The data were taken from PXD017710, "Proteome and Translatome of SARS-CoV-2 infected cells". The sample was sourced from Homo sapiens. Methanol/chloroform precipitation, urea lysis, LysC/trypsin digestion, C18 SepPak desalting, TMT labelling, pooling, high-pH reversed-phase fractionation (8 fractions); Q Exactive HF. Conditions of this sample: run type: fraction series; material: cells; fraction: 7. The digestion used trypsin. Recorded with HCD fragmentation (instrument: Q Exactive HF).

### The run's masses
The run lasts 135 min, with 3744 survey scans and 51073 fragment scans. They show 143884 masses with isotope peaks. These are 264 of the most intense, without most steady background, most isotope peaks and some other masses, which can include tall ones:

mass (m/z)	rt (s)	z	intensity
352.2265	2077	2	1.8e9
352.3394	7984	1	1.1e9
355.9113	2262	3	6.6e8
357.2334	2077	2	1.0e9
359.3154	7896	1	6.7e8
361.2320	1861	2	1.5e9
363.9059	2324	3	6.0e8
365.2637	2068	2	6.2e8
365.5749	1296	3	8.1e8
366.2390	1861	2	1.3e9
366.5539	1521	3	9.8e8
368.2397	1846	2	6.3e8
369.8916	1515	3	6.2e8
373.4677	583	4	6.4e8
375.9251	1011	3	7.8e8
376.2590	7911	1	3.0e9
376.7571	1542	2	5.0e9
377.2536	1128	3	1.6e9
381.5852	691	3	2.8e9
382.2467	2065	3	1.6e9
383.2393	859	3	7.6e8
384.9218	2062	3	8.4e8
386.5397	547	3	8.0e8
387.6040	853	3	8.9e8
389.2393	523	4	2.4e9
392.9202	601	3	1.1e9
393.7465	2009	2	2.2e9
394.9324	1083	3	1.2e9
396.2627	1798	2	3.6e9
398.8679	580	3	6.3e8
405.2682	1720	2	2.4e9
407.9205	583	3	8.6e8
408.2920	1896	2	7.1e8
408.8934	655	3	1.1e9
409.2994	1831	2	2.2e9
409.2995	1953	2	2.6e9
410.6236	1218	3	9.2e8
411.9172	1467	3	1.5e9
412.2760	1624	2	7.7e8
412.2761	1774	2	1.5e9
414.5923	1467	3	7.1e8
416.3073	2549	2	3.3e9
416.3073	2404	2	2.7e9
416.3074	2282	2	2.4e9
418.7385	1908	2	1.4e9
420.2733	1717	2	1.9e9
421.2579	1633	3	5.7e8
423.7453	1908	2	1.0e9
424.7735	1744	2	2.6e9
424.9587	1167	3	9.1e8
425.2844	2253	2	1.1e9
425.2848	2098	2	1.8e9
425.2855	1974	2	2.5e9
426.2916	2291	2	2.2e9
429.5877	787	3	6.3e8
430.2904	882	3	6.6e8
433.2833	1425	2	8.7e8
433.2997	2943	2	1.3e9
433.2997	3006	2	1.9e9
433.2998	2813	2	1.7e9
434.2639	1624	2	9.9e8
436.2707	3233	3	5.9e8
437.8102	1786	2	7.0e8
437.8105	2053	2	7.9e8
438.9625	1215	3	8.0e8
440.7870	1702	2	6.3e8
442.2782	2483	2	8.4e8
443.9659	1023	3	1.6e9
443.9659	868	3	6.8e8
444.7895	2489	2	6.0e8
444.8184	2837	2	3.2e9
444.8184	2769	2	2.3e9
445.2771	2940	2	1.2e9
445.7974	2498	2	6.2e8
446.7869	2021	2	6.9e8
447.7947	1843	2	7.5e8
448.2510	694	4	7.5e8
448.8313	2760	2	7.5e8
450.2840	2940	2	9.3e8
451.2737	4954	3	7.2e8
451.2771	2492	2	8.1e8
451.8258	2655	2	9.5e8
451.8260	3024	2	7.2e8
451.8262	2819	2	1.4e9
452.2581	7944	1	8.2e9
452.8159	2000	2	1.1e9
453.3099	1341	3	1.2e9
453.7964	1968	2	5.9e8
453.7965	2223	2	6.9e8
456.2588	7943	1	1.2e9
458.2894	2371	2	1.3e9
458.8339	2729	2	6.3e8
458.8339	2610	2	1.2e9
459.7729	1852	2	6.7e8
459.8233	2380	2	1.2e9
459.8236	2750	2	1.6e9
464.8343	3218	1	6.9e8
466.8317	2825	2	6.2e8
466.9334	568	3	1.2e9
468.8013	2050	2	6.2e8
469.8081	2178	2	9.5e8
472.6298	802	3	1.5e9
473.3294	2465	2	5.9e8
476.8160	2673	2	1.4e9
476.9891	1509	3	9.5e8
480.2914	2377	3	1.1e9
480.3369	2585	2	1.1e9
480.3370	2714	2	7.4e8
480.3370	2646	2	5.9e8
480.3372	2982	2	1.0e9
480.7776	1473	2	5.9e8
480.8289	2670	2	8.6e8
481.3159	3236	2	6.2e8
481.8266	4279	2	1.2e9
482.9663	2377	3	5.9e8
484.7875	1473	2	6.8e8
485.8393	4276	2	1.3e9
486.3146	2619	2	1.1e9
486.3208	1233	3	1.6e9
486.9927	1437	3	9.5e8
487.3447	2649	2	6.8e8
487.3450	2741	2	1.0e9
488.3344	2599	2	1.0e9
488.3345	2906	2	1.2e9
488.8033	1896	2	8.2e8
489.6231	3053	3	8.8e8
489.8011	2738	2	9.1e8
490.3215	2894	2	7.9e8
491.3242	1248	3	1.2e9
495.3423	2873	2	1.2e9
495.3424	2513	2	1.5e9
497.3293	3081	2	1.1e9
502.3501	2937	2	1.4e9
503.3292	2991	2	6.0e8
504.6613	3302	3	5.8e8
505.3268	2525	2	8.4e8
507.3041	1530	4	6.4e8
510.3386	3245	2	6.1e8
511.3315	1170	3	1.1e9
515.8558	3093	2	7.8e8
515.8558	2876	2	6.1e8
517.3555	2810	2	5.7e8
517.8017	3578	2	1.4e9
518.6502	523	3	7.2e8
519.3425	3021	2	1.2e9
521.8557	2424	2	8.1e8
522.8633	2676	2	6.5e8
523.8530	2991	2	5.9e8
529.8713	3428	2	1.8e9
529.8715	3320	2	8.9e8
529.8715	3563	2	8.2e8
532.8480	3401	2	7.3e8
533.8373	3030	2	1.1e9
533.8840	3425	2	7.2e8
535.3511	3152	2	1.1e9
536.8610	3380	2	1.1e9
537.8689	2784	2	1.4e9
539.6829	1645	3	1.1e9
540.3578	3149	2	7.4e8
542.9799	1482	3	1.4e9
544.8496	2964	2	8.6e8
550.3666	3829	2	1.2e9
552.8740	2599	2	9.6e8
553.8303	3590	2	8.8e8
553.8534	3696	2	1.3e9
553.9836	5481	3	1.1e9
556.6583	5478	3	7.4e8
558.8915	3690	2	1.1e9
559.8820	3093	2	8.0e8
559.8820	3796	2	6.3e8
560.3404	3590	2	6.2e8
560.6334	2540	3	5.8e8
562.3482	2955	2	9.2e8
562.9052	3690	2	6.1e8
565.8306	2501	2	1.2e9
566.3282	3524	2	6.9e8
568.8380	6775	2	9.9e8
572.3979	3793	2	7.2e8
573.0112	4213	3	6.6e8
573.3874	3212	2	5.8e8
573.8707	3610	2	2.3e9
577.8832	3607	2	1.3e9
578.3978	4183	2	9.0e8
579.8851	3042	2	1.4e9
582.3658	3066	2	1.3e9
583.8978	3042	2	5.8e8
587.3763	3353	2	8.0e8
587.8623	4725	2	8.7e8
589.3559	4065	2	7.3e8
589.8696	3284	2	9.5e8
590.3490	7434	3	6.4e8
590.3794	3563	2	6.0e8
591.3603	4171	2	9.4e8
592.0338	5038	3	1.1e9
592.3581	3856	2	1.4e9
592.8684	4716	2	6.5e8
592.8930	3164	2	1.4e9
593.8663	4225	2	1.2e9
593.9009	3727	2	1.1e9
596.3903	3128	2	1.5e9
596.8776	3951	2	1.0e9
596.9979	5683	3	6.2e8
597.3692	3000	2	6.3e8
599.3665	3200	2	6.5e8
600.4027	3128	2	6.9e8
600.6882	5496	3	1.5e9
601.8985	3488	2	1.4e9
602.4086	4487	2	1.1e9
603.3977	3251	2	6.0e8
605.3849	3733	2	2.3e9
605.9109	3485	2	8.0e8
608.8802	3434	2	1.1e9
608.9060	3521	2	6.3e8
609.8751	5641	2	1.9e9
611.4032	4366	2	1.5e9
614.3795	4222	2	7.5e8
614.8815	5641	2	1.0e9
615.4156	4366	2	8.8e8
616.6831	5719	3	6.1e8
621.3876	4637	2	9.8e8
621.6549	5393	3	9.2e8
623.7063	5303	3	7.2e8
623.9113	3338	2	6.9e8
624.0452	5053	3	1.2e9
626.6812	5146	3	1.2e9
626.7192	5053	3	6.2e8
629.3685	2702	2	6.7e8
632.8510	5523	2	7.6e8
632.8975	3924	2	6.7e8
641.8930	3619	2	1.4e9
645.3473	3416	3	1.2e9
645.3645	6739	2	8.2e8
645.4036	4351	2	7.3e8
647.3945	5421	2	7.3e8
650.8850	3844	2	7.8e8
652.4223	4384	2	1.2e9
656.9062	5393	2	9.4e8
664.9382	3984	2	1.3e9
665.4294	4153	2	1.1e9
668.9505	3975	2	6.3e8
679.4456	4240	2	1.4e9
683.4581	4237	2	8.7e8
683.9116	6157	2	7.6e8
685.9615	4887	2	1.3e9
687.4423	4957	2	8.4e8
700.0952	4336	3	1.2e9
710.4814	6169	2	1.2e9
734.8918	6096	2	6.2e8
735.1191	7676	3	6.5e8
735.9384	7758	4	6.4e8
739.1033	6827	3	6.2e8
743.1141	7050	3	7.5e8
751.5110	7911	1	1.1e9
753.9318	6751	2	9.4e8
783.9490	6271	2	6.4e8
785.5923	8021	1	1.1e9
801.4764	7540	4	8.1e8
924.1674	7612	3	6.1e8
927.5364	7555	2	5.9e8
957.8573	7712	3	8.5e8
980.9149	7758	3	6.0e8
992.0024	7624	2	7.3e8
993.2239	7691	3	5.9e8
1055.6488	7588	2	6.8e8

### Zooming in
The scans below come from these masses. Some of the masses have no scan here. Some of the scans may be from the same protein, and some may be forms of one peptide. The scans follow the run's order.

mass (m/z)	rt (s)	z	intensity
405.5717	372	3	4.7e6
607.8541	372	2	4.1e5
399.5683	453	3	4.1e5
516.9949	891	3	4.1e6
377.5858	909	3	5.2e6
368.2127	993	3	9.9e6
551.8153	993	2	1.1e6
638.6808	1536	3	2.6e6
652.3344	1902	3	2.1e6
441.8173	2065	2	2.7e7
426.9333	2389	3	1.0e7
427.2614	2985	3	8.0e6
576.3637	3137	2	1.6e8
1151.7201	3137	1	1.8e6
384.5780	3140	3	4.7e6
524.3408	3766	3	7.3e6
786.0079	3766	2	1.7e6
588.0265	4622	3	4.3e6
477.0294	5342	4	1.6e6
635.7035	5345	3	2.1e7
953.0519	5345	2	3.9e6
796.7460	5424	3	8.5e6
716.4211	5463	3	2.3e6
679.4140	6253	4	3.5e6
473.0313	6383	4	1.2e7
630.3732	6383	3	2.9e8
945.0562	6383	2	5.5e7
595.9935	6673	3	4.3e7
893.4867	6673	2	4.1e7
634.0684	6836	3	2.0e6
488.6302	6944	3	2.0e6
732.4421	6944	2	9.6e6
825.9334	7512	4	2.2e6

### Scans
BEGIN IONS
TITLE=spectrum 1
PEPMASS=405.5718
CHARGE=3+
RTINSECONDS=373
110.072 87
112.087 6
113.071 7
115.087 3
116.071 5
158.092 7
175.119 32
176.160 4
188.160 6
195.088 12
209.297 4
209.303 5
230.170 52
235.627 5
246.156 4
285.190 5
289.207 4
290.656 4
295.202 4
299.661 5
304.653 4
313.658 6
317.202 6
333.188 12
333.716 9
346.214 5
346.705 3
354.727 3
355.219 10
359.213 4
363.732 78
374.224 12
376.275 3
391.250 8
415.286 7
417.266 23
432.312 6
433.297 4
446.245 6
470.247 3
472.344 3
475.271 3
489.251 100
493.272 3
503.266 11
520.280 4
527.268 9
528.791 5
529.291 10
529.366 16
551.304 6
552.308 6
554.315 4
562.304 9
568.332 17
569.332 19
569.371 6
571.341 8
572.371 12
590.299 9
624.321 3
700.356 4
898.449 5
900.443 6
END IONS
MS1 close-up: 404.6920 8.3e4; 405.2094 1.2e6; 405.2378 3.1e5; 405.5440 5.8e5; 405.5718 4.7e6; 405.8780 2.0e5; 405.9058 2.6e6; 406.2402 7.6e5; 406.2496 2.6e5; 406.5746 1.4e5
Peak labels: Imm-H at 110.072 | Imm-R-17 at 112.087 | cleaved tag at 230.170 | a1 at 289.207 | y3(2+) at 295.202 | b4-18(2+) at 304.653 | b4(2+) at 313.658 | b1 at 317.202 | y4-17(2+) at 355.219 | y4(2+) at 363.732 | b2 at 374.224 | y1 at 376.275 | y2-18 at 415.286 | y2 at 433.297 | b3 at 489.251 | y3-17 at 572.371
Best match: (tmt)-SGDHRGK(tmt)
Confidence in the match: 99%
Lower-ranked matches: -
Probably co-isolated: (tmt)-ESGSPGHSAR [z=3] - y1 at 175.119 | y2 at 246.156 | y3 at 333.188 | b2 at 446.245 | y4 at 470.247 | b3 at 503.266 | y5 at 527.268 | b4 at 590.299 | y6 at 624.321

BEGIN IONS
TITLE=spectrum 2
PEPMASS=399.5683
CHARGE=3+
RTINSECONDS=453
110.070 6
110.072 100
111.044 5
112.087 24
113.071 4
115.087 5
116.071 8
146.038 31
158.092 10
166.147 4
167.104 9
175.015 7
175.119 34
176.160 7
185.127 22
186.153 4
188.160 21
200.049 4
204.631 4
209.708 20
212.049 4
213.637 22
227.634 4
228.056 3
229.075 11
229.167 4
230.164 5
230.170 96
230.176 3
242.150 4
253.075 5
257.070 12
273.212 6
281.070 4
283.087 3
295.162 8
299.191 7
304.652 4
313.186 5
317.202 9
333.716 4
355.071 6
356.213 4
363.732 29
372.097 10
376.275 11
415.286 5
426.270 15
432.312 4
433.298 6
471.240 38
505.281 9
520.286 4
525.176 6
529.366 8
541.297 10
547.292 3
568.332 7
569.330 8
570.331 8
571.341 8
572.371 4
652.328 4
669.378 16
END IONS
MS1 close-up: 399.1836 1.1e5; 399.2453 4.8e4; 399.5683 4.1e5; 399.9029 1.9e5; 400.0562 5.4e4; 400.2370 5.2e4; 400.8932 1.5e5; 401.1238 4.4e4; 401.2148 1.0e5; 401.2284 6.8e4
Relative to scan 1, this peptide measures about 18.01 Da lighter. Recurring here: scan 1's y1, y2 and y4(2+). Shifted by that mass, divided by the ion's charge: that scan's b1 to 299.191, b2 to 356.213, b3 to 471.240, b4(2+) to 304.652.
Peak labels: Imm-H at 110.072 | Imm-R-17 at 112.087 | cleaved tag at 230.170 | b1 at 299.191 | b4(2+) at 304.652 | b2 at 356.213 | y4(2+) at 363.732 | y1 at 376.275 | y2-18 at 415.286 | y2 at 433.298 | b3 at 471.240 | y3-17 at 572.371
Best match: (tmt)-S(-h2o)GDHRGK(tmt)
Confidence in the match: 60%
Lower-ranked matches: (tmt)-SGD(-h2o)HRGK(tmt), probability 20%

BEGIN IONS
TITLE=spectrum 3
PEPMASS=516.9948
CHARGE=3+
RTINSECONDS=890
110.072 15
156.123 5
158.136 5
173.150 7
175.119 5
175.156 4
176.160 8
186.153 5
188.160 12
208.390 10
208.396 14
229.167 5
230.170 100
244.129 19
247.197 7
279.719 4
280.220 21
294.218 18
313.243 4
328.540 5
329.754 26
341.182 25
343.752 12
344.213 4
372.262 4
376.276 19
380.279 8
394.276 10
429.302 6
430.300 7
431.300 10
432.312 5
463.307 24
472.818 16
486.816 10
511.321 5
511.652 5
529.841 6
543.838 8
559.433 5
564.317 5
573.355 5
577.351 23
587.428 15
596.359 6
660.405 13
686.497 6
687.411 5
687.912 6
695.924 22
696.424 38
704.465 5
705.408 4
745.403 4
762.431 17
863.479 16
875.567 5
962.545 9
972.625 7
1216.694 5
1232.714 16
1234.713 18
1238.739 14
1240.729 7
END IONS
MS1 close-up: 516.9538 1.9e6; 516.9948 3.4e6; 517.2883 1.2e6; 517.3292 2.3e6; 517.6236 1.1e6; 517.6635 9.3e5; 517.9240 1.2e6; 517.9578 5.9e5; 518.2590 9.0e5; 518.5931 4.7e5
Peak labels: cleaved tag at 230.170 | b1(2+) at 294.218 | b2(2+) at 343.752 | y1 at 376.276 | b3(2+) at 394.276 | y2 at 463.307 | b5(2+) at 486.816 | parent-17(3+) at 511.321 | parent-17(3+) M+1 at 511.652 | b6(2+) at 543.838 | a1 at 559.433 | y3 at 577.351 | b1 at 587.428 | b2 at 686.497 | y4 at 705.408 | y5-17 at 745.403 | y5 at 762.431 | y6 at 863.479 | y7 at 962.545 | b5 at 972.625
Best match: (tmt)-K(tmt)VTGQNSK(tmt)
Confidence in the match: 99%
Lower-ranked matches: -

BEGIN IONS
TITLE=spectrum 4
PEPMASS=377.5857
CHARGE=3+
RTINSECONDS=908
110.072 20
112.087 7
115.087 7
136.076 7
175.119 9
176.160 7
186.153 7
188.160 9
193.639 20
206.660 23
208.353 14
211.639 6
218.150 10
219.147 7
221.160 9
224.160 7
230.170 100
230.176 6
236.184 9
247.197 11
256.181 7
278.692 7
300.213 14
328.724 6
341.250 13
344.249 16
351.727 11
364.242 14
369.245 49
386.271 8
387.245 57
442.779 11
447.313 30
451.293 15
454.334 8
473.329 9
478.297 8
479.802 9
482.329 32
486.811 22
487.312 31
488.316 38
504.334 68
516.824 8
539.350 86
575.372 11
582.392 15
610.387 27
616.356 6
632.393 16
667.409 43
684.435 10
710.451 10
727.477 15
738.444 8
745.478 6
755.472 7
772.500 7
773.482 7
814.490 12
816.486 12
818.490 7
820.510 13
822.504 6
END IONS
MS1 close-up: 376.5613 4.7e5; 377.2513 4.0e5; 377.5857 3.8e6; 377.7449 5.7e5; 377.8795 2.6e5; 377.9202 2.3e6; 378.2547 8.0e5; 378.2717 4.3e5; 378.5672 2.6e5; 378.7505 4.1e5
Peak labels: Imm-R-17 at 112.087 | b1(2+) at 193.639 | y2(2+) at 224.160 | cleaved tag at 230.170 | b3(2+) at 278.692 | b1 at 386.271 | y2 at 447.313 | b2-17 at 482.329 | y3-17 at 487.312 | y3 at 504.334 | b3-17 at 539.350 | y4 at 575.372 | b4-17 at 610.387 | y5 at 632.393 | b5-17 at 667.409 | b5 at 684.435 | a6 at 727.477 | b6-17 at 738.444 | y6 at 745.478 | b6 at 755.472
Best match: (tmt)-RLGAGAK(tmt)
Confidence in the match: 99%
Lower-ranked matches: -

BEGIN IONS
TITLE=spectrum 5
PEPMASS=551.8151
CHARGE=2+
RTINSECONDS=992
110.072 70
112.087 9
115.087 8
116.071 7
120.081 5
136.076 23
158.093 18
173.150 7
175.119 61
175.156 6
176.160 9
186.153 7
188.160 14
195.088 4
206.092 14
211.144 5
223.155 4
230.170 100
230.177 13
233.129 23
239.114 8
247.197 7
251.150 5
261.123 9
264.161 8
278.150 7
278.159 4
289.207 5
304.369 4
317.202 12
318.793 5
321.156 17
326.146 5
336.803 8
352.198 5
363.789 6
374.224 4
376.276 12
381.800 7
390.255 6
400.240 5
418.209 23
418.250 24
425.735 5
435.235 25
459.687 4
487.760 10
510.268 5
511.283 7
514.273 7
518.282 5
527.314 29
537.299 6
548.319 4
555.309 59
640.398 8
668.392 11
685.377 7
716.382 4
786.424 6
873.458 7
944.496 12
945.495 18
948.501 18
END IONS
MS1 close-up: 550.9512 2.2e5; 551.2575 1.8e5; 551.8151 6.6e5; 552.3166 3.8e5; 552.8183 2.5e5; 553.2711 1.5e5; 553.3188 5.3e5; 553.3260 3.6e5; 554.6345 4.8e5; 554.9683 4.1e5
Peak labels: Imm-H at 110.072 | Imm-R-17 at 112.087 | Imm-Y at 136.076 | y1-17 at 158.093 | y1 at 175.119 | int IP at 211.144 | int HI-28 at 223.155 | cleaved tag at 230.170 | int PY-28 at 233.129 | int TH at 239.114 | int HI at 251.150 | int PY at 261.123 | a1 at 289.207 | b1 at 317.202 | y2-17 at 321.156 | int THI at 352.198 | b5-18(2+) at 374.224 | a2 at 390.255 | b2-18 at 400.240 | y3-17 at 418.209 | b2 at 418.250 | y3 at 435.235 | a3 at 527.314 | b3-18 at 537.299 | y4 at 548.319 | b3 at 555.309 | a4 at 640.398 | b4 at 668.392 | y5 at 685.377 | y6 at 786.424
Best match: (tmt)-STHIPYR
Confidence in the match: 95%
Lower-ranked matches: -

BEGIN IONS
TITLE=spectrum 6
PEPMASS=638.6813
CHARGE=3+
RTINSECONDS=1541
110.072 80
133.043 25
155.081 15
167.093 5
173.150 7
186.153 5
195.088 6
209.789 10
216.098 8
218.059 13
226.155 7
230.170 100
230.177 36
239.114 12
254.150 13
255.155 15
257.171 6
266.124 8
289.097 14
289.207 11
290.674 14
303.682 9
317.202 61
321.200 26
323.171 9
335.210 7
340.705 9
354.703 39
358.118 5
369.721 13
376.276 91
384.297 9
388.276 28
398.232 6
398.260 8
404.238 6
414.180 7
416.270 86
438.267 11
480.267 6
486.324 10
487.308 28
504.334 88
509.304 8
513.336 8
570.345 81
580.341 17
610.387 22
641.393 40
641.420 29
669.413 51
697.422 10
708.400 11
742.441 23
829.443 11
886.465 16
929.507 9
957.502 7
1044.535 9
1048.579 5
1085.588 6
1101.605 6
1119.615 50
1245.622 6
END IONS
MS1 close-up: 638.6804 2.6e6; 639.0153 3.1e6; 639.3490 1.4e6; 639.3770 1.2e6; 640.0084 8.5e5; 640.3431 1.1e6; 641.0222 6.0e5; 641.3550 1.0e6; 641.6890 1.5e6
Peak labels: Imm-H at 110.072 | Imm-C(cam) at 133.043 | int PG at 155.081 | int SQ at 216.098 | int C(cam)G at 218.059 | cleaved tag at 230.170 | int TH at 239.114 | int VPG at 254.150 | int HQ at 266.124 | int C(cam)GA at 289.097 | a1 at 289.207 | b1 at 317.202 | y3(2+) at 321.200 | y1 at 376.276 | a2 at 388.276 | b2-18 at 398.260 | int PGVC(cam) at 414.180 | b2 at 416.270 | y2-18 at 486.324 | y2-17 at 487.308 | y2 at 504.334 | b4 at 570.345 | y3 at 641.393 | a5 at 641.420 | b5 at 669.413 | y4 at 742.441 | b6 at 829.443 | b7 at 886.465 | a8 at 929.507 | b8 at 957.502 | b9 at 1044.535 | y8 at 1085.588 | y9 at 1245.622
Best match: (tmt)-SVPGVC(cam)GASQTHQK(tmt)
Confidence in the match: 99%
Lower-ranked matches: -

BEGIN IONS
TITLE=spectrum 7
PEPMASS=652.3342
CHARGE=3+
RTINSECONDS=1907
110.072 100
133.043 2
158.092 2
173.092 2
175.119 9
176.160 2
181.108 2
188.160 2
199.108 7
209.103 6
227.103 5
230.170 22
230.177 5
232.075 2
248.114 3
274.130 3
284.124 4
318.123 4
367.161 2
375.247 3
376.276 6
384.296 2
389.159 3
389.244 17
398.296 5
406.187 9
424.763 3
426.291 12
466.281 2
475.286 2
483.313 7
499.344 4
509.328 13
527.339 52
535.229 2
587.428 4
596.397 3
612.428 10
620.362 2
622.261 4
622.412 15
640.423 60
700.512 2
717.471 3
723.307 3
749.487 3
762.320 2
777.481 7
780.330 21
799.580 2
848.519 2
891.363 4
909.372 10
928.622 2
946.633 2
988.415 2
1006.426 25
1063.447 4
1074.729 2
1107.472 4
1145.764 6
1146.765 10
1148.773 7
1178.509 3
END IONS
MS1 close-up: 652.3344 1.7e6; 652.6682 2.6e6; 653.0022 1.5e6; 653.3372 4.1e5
Peak labels: Imm-H at 110.072 | Imm-C(cam) at 133.043 | y1-17 at 158.092 | int AT at 173.092 | y1 at 175.119 | int HA-28 at 181.108 | int TP at 199.108 | int HA at 209.103 | int PE at 227.103 | cleaved tag at 230.170 | int AC(cam) at 232.075 | int PEG at 284.124 | y2-17 at 318.123 | y3-17 at 389.159 | b5(2+) at 389.244 | a2 at 398.296 | y3 at 406.187 | b6(2+) at 424.763 | b2 at 426.291 | b7-18(2+) at 466.281 | b7(2+) at 475.286 | a3 at 499.344 | b3-18 at 509.328 | b3 at 527.339 | y4 at 535.229 | a4 at 612.428 | y5 at 622.261 | b4-18 at 622.412 | b4 at 640.423 | y6 at 723.307 | a5 at 749.487 | y7-18 at 762.320 | b5 at 777.481 | y7 at 780.330 | b6 at 848.519 | y8-18 at 891.363 | y8 at 909.372 | y9-18 at 988.415 | y9 at 1006.426 | y10 at 1107.472 | y11 at 1178.509
Best match: (tmt)-PVTIHATPEGTSEAC(cam)R
Confidence in the match: 99%
Lower-ranked matches: -

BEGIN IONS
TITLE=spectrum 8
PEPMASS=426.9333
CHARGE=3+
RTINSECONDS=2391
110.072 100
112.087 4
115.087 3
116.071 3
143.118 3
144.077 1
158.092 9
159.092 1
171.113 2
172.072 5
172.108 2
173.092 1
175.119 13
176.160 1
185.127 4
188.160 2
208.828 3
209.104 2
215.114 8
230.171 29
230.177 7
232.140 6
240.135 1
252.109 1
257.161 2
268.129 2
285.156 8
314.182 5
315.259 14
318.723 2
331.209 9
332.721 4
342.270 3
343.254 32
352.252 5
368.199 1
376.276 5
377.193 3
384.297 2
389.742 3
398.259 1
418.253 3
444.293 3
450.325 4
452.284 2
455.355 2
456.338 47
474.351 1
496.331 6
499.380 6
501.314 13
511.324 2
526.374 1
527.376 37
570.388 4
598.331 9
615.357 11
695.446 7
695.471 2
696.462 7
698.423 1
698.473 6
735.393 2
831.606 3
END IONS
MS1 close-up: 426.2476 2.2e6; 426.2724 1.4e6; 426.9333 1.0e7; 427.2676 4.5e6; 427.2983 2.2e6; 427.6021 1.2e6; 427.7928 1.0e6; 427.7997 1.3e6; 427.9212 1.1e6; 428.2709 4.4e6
Peak labels: Imm-H at 110.072 | Imm-R-17 at 112.087 | int GL-28 at 143.118 | int NG-28 at 144.077 | y1-17 at 158.092 | int GL at 171.113 | int NG at 172.072 | y1 at 175.119 | int LA at 185.127 | int AH at 209.104 | y2-17 at 215.114 | cleaved tag at 230.171 | y2 at 232.140 | int HN at 252.109 | int NGL at 285.156 | y3-17 at 314.182 | a1 at 315.259 | y3 at 331.209 | b4(2+) at 332.721 | b1 at 343.254 | y7-17(2+) at 368.199 | b5(2+) at 389.742 | b6(2+) at 418.253 | y4 at 444.293 | b2 at 456.338 | a3 at 499.380 | y5 at 501.314 | b3 at 527.376 | y6-17 at 598.331 | y6 at 615.357 | y7-17 at 735.393
Best match: (tmt)-ILAHNGLVGR
Confidence in the match: 99%
Lower-ranked matches: -

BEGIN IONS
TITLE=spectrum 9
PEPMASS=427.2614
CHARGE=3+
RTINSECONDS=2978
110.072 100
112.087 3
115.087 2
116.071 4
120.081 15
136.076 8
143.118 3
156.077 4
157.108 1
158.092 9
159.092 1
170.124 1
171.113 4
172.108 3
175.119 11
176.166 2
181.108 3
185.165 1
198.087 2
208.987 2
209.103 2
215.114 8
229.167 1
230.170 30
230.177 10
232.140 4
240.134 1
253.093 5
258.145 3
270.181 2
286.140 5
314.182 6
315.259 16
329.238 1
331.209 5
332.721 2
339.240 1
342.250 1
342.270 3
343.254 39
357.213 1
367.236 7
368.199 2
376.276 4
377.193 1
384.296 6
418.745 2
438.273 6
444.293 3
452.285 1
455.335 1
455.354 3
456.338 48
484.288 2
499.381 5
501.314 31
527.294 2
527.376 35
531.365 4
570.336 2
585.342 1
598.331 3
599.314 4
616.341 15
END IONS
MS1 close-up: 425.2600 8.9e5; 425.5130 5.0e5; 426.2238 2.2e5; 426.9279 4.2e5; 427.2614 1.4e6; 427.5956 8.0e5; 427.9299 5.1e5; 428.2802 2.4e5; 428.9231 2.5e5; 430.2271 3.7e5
Compared with scan 8, the neutral mass is about 0.98 Da heavier. Recurring here: that scan's b2, b3, b4(2+), y1, y2, y3, y4 and y5. Moved by the same mass, divided by the ion's charge: scan 8's b6(2+) to 418.745, y6 to 616.341.
Peak labels: Imm-H at 110.072 | Imm-R-17 at 112.087 | int GL-28 at 143.118 | y1-18 at 157.108 | y1-17 at 158.092 | int GL at 171.113 | y1 at 175.119 | int AH-28 at 181.108 | int AH at 209.103 | y2-17 at 215.114 | cleaved tag at 230.170 | y2 at 232.140 | int HN(deam) at 253.093 | int GLV at 270.181 | int N(deam)GL at 286.140 | y3-17 at 314.182 | a1 at 315.259 | y3 at 331.209 | b4(2+) at 332.721 | b1 at 343.254 | b6(2+) at 418.745 | y4 at 444.293 | b2 at 456.338 | y5-17 at 484.288 | a3 at 499.381 | y5 at 501.314 | b3 at 527.376 | y6-17 at 599.314 | y6 at 616.341
Best match: (tmt)-ILAHN(deam)GLVGR
Confidence in the match: 99%
Lower-ranked matches: -

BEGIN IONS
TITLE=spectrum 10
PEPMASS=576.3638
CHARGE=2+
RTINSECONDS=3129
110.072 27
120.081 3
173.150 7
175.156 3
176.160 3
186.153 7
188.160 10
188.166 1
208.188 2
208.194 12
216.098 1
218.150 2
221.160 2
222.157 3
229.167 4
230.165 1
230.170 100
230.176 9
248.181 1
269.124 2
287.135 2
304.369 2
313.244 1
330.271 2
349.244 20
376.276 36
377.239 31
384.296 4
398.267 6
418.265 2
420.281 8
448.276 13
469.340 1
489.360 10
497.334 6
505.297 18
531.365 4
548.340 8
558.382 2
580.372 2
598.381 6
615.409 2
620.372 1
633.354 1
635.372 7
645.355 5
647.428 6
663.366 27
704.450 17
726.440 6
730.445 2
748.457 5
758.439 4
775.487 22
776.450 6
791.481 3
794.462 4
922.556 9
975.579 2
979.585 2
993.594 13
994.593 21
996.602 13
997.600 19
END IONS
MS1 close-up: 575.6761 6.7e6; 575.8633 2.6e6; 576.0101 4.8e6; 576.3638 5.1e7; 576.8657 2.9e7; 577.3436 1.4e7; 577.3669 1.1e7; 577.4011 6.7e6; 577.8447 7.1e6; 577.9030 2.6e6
Peak labels: Imm-F at 120.081 | int GAS at 216.098 | cleaved tag at 230.170 | int AGAS at 287.135 | a1 at 349.244 | y1 at 376.276 | b1 at 377.239 | a2 at 420.281 | b2 at 448.276 | y2 at 489.360 | b3 at 505.297 | y3-18 at 558.382 | a5 at 635.372 | b5-18 at 645.355 | y4 at 647.428 | b5 at 663.366 | y5 at 704.450 | a6 at 748.457 | b6-18 at 758.439 | y6 at 775.487 | b6 at 776.450
Best match: (tmt)-FAGASIK(tmt)
Confidence in the match: 95%
Lower-ranked matches: -

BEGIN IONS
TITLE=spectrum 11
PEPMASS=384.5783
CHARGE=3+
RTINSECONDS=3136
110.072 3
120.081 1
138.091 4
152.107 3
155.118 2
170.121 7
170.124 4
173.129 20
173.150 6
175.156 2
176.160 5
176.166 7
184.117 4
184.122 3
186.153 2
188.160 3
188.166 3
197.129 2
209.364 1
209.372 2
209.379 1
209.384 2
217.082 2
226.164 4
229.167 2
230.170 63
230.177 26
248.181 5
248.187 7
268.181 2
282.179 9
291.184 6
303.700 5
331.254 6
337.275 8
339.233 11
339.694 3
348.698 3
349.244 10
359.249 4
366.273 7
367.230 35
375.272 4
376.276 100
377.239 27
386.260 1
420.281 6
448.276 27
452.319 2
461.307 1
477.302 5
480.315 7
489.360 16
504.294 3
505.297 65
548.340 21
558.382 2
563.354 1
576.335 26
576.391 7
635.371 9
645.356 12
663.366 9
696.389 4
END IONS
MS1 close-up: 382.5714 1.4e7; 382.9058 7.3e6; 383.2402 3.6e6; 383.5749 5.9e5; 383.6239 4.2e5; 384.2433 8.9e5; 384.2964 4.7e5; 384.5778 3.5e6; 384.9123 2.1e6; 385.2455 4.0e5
The same neutral mass as scan 10, in a different charge state and at about the same time. Shared peaks include that scan's b1, b2, b3, b5, y1 and y2.
Peak labels: Imm-F at 120.081 | cleaved tag at 230.170 | a1 at 349.244 | y1-17 at 359.249 | y1 at 376.276 | b1 at 377.239 | a2 at 420.281 | b2 at 448.276 | a3 at 477.302 | y2 at 489.360 | b3 at 505.297 | a4 at 548.340 | y3-18 at 558.382 | b4 at 576.335 | y3 at 576.391 | a5 at 635.371 | b5-18 at 645.356 | b5 at 663.366
Best match: (tmt)-FAGASIK(tmt)
Confidence in the match: 99%
Lower-ranked matches: -

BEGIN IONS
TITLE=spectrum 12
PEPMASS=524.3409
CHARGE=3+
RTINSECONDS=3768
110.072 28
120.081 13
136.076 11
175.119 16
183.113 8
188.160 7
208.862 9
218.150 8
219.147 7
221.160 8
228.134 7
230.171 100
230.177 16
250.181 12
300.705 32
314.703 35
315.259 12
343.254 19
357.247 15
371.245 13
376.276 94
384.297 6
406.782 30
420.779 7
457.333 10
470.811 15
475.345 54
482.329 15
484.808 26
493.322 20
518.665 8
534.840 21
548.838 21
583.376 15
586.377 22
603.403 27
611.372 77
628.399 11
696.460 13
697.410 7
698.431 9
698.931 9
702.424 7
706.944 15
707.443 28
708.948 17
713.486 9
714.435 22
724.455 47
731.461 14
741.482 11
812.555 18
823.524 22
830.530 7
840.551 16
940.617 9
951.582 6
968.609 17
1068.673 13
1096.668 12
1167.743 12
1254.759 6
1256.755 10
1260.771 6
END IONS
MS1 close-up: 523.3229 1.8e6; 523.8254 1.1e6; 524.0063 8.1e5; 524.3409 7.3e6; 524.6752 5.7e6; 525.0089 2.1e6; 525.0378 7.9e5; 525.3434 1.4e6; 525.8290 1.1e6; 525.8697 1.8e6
Peak labels: int VQ at 228.134 | cleaved tag at 230.171 | b2(2+) at 250.181 | b3(2+) at 314.703 | a1 at 315.259 | b1 at 343.254 | b4(2+) at 371.245 | y1 at 376.276 | b5(2+) at 420.779 | y2-18 at 457.333 | y2 at 475.345 | b2-17 at 482.329 | b6(2+) at 484.808 | parent-17(3+) at 518.665 | b7(2+) at 548.838 | y3-17 at 586.377 | y3 at 603.403 | b3-17 at 611.372 | b3 at 628.399 | a4 at 713.486 | y4-17 at 714.435 | b4-17 at 724.455 | y4 at 731.461 | b4 at 741.482 | a5 at 812.555 | b5-17 at 823.524 | y5 at 830.530 | b5 at 840.551 | a6 at 940.617 | b6-17 at 951.582 | b6 at 968.609 | a7 at 1068.673 | b7 at 1096.668
Best match: (tmt)-IREIVQQVK(tmt)
Confidence in the match: 99%
Lower-ranked matches: -

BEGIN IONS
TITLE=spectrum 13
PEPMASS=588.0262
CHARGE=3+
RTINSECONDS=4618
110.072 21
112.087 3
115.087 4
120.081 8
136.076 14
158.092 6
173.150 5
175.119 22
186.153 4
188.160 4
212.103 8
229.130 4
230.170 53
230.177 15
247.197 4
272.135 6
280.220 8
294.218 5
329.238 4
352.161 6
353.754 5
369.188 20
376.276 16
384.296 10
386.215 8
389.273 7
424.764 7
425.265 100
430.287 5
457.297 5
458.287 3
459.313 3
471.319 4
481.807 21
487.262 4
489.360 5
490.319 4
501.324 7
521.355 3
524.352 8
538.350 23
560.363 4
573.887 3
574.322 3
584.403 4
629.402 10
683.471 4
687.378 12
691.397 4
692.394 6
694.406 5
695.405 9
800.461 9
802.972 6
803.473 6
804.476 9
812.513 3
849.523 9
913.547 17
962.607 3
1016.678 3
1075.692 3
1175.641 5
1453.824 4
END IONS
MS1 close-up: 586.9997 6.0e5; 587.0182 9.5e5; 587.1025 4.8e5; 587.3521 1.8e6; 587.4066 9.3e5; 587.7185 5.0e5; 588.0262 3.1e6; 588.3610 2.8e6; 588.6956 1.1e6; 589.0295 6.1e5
Peak labels: Imm-R-17 at 112.087 | Imm-F at 120.081 | y1-17 at 158.092 | y1 at 175.119 | int PN at 212.103 | cleaved tag at 230.170 | y2-17 at 272.135 | b1(2+) at 294.218 | y3-17 at 369.188 | y3 at 386.215 | b3(2+) at 425.265 | b4(2+) at 481.807 | y4 at 487.262 | b5(2+) at 538.350 | b7-18(2+) at 629.402 | y6 at 687.378 | y7 at 800.461 | b3 at 849.523 | y8 at 913.547 | b4 at 962.607 | b5 at 1075.692 | y10 at 1175.641
Best match: (tmt)-K(tmt)FDILVTTPNR
Confidence in the match: 99%
Lower-ranked matches: -

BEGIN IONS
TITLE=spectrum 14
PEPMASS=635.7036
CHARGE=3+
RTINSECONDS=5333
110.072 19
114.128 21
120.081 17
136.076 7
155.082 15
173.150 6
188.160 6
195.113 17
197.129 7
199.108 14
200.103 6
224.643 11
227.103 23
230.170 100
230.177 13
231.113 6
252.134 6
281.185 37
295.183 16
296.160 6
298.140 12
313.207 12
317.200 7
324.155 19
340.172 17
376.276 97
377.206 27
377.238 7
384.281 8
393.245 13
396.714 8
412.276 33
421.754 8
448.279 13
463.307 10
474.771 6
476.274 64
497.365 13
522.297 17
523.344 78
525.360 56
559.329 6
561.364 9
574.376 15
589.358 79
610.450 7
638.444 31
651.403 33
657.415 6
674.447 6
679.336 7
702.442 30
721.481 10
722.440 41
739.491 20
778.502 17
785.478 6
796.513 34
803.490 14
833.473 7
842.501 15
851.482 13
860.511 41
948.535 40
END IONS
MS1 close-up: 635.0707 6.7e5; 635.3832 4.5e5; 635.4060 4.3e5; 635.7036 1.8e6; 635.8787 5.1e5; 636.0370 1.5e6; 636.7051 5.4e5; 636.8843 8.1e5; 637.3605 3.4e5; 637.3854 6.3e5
Peak labels: Imm-F at 120.081 | int GP at 155.082 | int PP at 195.113 | int PE-28 at 199.108 | int AQ at 200.103 | int PE at 227.103 | cleaved tag at 230.170 | int GPP at 252.134 | int PEA at 298.140 | int PPE at 324.155 | y1 at 376.276 | b1 at 377.206 | b2-64 at 412.276 | a2 at 448.279 | y6(2+) at 474.771 | b2 at 476.274 | y2 at 523.344 | b3-64 at 525.360 | a3 at 561.364 | b3 at 589.358 | b4-64 at 638.444 | y3 at 651.403 | a4 at 674.447 | b4 at 702.442 | y4 at 722.440 | b5-64 at 739.491 | b5-18 at 785.478 | b6-64 at 796.513 | b5 at 803.490 | y5-18 at 833.473 | b6-18 at 842.501 | y5 at 851.482 | b6 at 860.511 | y6 at 948.535
Best match: (tmt)-M(ox)VIITGPPEAQFK(tmt)
Confidence in the match: 99%
Lower-ranked matches: -

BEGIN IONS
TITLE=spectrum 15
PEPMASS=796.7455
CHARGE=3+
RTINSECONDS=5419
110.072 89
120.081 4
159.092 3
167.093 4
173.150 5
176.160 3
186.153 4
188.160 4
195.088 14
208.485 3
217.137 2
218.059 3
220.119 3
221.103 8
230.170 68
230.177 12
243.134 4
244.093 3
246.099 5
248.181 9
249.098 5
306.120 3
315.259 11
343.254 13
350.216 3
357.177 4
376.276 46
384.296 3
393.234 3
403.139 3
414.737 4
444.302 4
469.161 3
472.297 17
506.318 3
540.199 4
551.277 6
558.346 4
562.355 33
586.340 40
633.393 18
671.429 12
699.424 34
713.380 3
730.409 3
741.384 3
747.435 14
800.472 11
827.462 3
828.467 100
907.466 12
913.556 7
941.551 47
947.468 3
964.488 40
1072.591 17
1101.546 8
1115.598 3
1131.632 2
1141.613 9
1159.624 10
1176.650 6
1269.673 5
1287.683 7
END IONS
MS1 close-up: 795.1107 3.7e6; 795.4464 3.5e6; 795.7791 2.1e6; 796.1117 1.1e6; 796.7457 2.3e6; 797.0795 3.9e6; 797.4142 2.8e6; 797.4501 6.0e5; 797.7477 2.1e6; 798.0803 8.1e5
Peak labels: Imm-H at 110.072 | Imm-W at 159.092 | int HG-28 at 167.093 | int HG at 195.088 | int GC(cam) at 218.059 | cleaved tag at 230.170 | int LE at 243.134 | int EN at 244.093 | a1 at 315.259 | b1 at 343.254 | int ENL at 357.177 | y1 at 376.276 | int GC(cam)NA at 403.139 | a2 at 444.302 | int HGC(cam)N at 469.161 | b2 at 472.297 | y7(2+) at 551.277 | a3 at 558.346 | y2 at 562.355 | b3 at 586.340 | y3 at 633.393 | a4 at 671.429 | b4 at 699.424 | y4-17 at 730.409 | b11(2+) at 741.384 | y4 at 747.435 | a5 at 800.472 | b5 at 828.467 | y5 at 907.466 | a6 at 913.556 | b6 at 941.551 | y6-17 at 947.468 | y6 at 964.488 | b7 at 1072.591 | y7 at 1101.546 | a8 at 1131.632 | b8-18 at 1141.613 | b8 at 1159.624 | b9-18 at 1269.673 | b9 at 1287.683
Best match: (tmt)-IENLELMSQHGC(cam)NAWK(tmt)
Confidence in the match: 99%
Lower-ranked matches: -

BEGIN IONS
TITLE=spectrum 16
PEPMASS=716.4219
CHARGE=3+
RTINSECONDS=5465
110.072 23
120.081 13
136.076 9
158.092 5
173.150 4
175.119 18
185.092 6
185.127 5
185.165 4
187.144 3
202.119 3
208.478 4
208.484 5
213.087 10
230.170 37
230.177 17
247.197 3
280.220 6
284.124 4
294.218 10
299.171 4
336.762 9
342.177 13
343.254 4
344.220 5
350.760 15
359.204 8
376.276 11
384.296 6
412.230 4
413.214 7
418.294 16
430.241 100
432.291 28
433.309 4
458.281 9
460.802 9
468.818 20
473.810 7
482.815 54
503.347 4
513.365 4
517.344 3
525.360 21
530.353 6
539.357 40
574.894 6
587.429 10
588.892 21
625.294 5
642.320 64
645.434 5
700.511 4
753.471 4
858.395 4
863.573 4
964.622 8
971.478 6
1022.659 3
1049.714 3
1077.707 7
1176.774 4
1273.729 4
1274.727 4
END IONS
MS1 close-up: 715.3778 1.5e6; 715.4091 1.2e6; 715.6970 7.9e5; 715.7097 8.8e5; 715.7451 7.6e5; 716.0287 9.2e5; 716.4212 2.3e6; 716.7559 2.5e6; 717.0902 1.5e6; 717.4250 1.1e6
Peak labels: Imm-Y at 136.076 | y1-17 at 158.092 | y1 at 175.119 | int PS at 185.092 | int DP at 213.087 | cleaved tag at 230.170 | int PDA at 284.124 | b1(2+) at 294.218 | y3-17 at 342.177 | b2(2+) at 350.760 | y3 at 359.204 | y4-18 at 412.230 | y4-17 at 413.214 | y4 at 430.241 | b3(2+) at 432.291 | b4-18(2+) at 473.810 | b4(2+) at 482.815 | b5-18(2+) at 530.353 | b5(2+) at 539.357 | b1 at 587.429 | b6(2+) at 588.892 | y6-17 at 625.294 | y6 at 642.320 | b7(2+) at 645.434 | b2 at 700.511 | b9(2+) at 753.471 | y8 at 858.395 | b3 at 863.573 | b4 at 964.622 | y9 at 971.478 | a5 at 1049.714 | b5 at 1077.707 | b6 at 1176.774
Best match: (tmt)-K(tmt)LYTLVLTDPDAPSR
Confidence in the match: 99%
Lower-ranked matches: -

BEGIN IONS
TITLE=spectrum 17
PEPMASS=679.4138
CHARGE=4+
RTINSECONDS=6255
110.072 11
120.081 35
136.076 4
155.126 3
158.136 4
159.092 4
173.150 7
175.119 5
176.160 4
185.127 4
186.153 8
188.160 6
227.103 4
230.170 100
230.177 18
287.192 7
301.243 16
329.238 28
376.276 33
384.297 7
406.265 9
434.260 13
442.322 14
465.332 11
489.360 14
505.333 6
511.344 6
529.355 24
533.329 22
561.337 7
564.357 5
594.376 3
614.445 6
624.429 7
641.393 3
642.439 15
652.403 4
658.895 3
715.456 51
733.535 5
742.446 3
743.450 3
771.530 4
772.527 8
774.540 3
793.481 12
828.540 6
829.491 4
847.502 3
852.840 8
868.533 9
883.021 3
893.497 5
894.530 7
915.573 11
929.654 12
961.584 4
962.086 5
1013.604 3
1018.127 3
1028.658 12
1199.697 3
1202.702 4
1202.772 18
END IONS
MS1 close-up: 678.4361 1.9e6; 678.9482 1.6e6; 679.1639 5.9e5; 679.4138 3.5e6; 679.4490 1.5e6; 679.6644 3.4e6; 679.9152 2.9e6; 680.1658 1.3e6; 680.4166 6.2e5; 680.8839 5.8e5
Peak labels: Imm-F at 120.081 | cleaved tag at 230.170 | b1 at 287.192 | y1 at 376.276 | a2 at 406.265 | b2 at 434.260 | y4(2+) at 465.332 | a3 at 505.333 | b3 at 533.329 | y6(2+) at 594.376 | y10(3+) at 641.393 | y7(2+) at 658.895 | y2 at 733.535 | b5 at 793.481 | b11(2+) at 893.497 | b6 at 894.530 | y4 at 929.654 | y10(2+) at 961.584 | y10(2+) M+1 at 962.086 | y11(2+) at 1018.127
Best match: (tmt)-GFVFITFK(tmt)EEEPVK(tmt)K(tmt)
Confidence in the match: 99%
Lower-ranked matches: -

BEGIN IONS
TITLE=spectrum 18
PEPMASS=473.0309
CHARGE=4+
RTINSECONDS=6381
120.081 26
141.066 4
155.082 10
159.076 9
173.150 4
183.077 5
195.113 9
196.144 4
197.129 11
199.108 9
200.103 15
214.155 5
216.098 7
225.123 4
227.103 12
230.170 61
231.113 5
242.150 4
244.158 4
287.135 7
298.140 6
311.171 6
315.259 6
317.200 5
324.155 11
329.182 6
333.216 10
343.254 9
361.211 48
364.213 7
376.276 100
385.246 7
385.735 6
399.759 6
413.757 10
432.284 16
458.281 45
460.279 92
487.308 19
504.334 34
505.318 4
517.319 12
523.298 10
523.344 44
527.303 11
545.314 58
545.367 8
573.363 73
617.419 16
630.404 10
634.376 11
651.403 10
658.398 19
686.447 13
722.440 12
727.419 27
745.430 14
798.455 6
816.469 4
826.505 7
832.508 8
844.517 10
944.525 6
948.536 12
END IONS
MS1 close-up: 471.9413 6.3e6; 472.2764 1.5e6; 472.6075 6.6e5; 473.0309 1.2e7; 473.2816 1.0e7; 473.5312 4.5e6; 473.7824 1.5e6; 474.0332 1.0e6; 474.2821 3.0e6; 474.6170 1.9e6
Against scan 14, this peptide measures about 15.99 Da lighter. The peaks in common include that scan's y1, y2, y3, y4 and y6. Moved by the same mass: that scan's b1 to 361.211, b2 to 460.279, b3 to 573.363, b4 to 686.447, b6 to 844.517.
Peak labels: Imm-F at 120.081 | int TG-18 at 141.066 | int GP at 155.082 | int TG at 159.076 | int PP at 195.113 | int PE-28 at 199.108 | int AQ at 200.103 | int PE at 227.103 | cleaved tag at 230.170 | int PEA at 298.140 | int PPE at 324.155 | a1 at 333.216 | b1 at 361.211 | y1 at 376.276 | int IITG at 385.246 | a2 at 432.284 | b2 at 460.279 | y7(2+) at 523.298 | y2 at 523.344 | a3 at 545.367 | b3 at 573.363 | y3-17 at 634.376 | y3 at 651.403 | b4 at 686.447 | y4 at 722.440 | b6-18 at 826.505 | b6 at 844.517 | y6 at 948.536
Best match: (tmt)-MVIITGPPEAQFK(tmt)
Confidence in the match: 99%
Lower-ranked matches: -

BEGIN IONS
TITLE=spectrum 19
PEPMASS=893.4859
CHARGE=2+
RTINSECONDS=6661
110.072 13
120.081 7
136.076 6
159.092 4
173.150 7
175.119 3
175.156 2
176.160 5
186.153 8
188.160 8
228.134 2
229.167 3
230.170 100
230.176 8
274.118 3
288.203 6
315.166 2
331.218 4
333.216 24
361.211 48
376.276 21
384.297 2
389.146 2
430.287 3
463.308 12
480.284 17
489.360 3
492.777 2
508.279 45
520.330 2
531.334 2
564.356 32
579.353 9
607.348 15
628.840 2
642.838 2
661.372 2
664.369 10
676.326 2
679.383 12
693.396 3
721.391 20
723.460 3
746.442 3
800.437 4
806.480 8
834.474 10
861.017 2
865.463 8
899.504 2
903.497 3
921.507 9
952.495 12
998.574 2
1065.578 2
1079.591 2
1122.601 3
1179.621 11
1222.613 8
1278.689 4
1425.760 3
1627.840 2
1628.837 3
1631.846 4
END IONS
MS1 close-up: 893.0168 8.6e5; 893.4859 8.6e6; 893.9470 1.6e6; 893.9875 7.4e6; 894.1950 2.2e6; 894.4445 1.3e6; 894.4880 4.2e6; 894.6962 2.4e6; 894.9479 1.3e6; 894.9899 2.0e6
Peak labels: Imm-F at 120.081 | Imm-W at 159.092 | int GGL at 228.134 | cleaved tag at 230.170 | int SW at 274.118 | int GGLS at 315.166 | a1 at 333.216 | b1 at 361.211 | y1 at 376.276 | int SWD at 389.146 | y2 at 463.308 | a2 at 480.284 | b2 at 508.279 | y3 at 564.356 | a3 at 579.353 | b3 at 607.348 | y4-18 at 661.372 | b4 at 664.369 | y4 at 679.383 | a5 at 693.396 | b5 at 721.391 | a6 at 806.480 | b6 at 834.474 | y5 at 865.463 | b7-18 at 903.497 | b7 at 921.507 | y6 at 952.495 | y7 at 1065.578 | y8 at 1122.601 | y9 at 1179.621 | b9 at 1222.613 | y10 at 1278.689 | y11 at 1425.760
Best match: (tmt)-MFVGGLSWDTSK(tmt)
Confidence in the match: 99%
Lower-ranked matches: -

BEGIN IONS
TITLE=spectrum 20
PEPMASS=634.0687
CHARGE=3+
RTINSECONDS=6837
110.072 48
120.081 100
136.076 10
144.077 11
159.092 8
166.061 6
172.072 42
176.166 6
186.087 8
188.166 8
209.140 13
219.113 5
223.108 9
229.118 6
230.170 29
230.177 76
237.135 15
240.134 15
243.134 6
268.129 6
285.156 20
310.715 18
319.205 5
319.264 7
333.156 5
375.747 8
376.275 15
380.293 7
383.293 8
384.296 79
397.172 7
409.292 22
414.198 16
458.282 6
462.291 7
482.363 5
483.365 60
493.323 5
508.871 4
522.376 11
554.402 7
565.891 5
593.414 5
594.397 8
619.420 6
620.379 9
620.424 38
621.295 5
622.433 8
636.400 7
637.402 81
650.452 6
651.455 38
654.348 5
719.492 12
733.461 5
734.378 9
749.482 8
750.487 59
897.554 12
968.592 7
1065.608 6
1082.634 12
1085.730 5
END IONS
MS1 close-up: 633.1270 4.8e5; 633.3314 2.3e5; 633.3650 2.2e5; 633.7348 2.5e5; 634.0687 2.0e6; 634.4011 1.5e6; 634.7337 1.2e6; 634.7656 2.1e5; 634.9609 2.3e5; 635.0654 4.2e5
Peak labels: no ion series assigned
Best match: no confident match

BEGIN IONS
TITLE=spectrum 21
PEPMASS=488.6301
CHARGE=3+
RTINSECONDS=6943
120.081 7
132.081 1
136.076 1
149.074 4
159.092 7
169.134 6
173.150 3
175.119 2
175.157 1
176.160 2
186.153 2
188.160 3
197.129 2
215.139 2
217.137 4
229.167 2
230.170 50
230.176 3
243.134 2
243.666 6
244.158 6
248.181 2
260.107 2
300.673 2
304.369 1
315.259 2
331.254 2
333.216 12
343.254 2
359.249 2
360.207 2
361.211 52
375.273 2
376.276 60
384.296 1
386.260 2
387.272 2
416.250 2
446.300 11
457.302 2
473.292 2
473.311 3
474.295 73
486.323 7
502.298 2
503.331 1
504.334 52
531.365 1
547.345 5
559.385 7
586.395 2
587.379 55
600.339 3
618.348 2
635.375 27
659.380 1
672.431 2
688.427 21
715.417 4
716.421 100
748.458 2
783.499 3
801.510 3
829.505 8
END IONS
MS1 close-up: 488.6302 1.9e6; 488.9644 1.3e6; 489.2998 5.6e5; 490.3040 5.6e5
Peak labels: int LE-28 at 215.139 | cleaved tag at 230.170 | int LE at 243.134 | y2-17(2+) at 244.158 | int MQ at 260.107 | a1 at 333.216 | y1-17 at 359.249 | b1 at 361.211 | y1 at 376.276 | a2 at 446.300 | b2 at 474.295 | y2-18 at 486.323 | y2 at 504.334 | a3 at 559.385 | b3 at 587.379 | y3-17 at 618.348 | y3 at 635.375 | a4 at 688.427 | b4 at 716.421 | y4 at 748.458 | a5 at 801.510 | b5 at 829.505
Best match: (tmt)-MILEIMQK(tmt)
Confidence in the match: 99%
Lower-ranked matches: -

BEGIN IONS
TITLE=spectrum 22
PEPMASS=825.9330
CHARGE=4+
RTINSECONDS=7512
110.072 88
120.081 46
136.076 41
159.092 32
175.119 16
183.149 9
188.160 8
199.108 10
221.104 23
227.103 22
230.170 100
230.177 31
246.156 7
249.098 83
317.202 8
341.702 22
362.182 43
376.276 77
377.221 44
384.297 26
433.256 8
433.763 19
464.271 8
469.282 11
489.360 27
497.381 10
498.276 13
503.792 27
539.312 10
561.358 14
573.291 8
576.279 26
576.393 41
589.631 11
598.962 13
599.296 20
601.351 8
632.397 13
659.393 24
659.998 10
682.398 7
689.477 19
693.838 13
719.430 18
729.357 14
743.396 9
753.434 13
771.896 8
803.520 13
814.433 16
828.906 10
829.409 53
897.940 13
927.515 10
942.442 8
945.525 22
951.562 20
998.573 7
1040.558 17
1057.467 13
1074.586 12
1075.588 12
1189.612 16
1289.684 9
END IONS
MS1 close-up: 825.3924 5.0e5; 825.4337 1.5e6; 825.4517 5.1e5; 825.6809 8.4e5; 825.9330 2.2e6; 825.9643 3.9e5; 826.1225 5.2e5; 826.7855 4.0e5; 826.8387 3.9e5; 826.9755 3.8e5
Peak labels: Imm-H at 110.072 | Imm-F at 120.081 | Imm-W at 159.092 | cleaved tag at 230.170 | b1 at 317.202 | y1 at 376.276 | b2 at 464.271 | y2 at 489.360 | y3 at 576.393 | b11(3+) at 598.962 | b11(3+) M+1 at 599.296 | int DK(tmt)Q at 601.351 | y4 at 689.477 | b9(2+) at 771.896 | y5 at 803.520 | b10(2+) at 829.409 | b11(2+) at 897.940 | b6 at 942.442 | b7 at 1057.467
Best match: (tmt)-SFFTDDDK(tmt)QDHLSWEWNLSIK(tmt) at M+2
Confidence in the match: 99%
Lower-ranked matches: -

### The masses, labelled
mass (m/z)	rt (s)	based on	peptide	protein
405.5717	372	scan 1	(tmt)-SGDHRGK(tmt)	PEBP1
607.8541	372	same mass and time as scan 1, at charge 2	(tmt)-SGDHRGK(tmt)	PEBP1
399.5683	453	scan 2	(tmt)-S(-h2o)GDHRGK(tmt) (uncertain)	PEBP1, if the peptide is right
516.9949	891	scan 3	(tmt)-K(tmt)VTGQNSK(tmt)	DDX52
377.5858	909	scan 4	(tmt)-RLGAGAK(tmt)	DDX52
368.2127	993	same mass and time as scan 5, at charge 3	(tmt)-STHIPYR	KIF3B (or a close relative)
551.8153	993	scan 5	(tmt)-STHIPYR	KIF3B (or a close relative)
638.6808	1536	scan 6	(tmt)-SVPGVC(cam)GASQTHQK(tmt)	DDX52
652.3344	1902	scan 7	(tmt)-PVTIHATPEGTSEAC(cam)R	IGF2BP2
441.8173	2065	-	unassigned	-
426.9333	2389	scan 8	(tmt)-ILAHNGLVGR	IGF2BP2
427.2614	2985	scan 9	(tmt)-ILAHN(deam)GLVGR	IGF2BP2
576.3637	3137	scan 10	(tmt)-FAGASIK(tmt)	IGF2BP2 (or a close relative)
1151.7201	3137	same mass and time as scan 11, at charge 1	(tmt)-FAGASIK(tmt)	IGF2BP2 (or a close relative)
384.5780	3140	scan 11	(tmt)-FAGASIK(tmt)	IGF2BP2 (or a close relative)
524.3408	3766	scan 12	(tmt)-IREIVQQVK(tmt)	IGF2BP2
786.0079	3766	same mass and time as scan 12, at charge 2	(tmt)-IREIVQQVK(tmt)	IGF2BP2
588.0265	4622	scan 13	(tmt)-K(tmt)FDILVTTPNR	DDX52
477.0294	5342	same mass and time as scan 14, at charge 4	(tmt)-M(ox)VIITGPPEAQFK(tmt)	IGF2BP2 (or a close relative)
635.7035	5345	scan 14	(tmt)-M(ox)VIITGPPEAQFK(tmt)	IGF2BP2 (or a close relative)
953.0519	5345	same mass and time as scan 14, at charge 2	(tmt)-M(ox)VIITGPPEAQFK(tmt)	IGF2BP2 (or a close relative)
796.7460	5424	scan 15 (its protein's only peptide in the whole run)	(tmt)-IENLELMSQHGC(cam)NAWK(tmt)	BCAS2 (rests on one peptide)
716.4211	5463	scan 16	(tmt)-K(tmt)LYTLVLTDPDAPSR	PEBP1
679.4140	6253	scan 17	(tmt)-GFVFITFK(tmt)EEEPVK(tmt)K(tmt)	HNRNPAB
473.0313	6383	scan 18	(tmt)-MVIITGPPEAQFK(tmt)	IGF2BP2 (or a close relative)
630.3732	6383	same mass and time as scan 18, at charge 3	(tmt)-MVIITGPPEAQFK(tmt)	IGF2BP2 (or a close relative)
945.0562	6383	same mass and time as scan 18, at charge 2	(tmt)-MVIITGPPEAQFK(tmt)	IGF2BP2 (or a close relative)
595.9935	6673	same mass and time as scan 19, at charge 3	(tmt)-MFVGGLSWDTSK(tmt)	HNRNPAB
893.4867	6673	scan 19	(tmt)-MFVGGLSWDTSK(tmt)	HNRNPAB
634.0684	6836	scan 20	unassigned	-
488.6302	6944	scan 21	(tmt)-MILEIMQK(tmt)	IGF2BP2
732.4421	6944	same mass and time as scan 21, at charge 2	(tmt)-MILEIMQK(tmt)	IGF2BP2
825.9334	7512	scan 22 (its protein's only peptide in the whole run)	(tmt)-SFFTDDDK(tmt)QDHLSWEWNLSIK(tmt) at M+2	ARHGDIB (rests on one peptide)

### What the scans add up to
- Scans 1 and 16: 2 peptides of Phosphatidylethanolamine-binding protein 1 (PEBP1, P30086). These scans cover residues 62-76 and 142-148 of its 187 residues. Scan 2 may belong here too.
- Scans 3, 4, 6 and 13: 4 peptides of Probable ATP-dependent RNA helicase DDX52 (DDX52, Q9Y2R4). These scans cover residues 9-15, 54-67, 285-295 and 583-590 of its 599 residues.
- Scans 7, 8, 9, 10, 11, 12, 14, 18 and 21: 6 peptides of Insulin-like growth factor 2 mRNA-binding protein 2 (IGF2BP2, Q9Y6M1). These scans cover residues 241-264, 279-288, 456-462, 475-487 and 575-583 of its 599 residues. 2 of the peptides could also come from a close relative.
- Scans 17 and 19: 2 peptides of Heterogeneous nuclear ribonucleoprotein A/B (HNRNPAB, Q99729). These scans cover residues 71-82 and 196-210 of its 332 residues.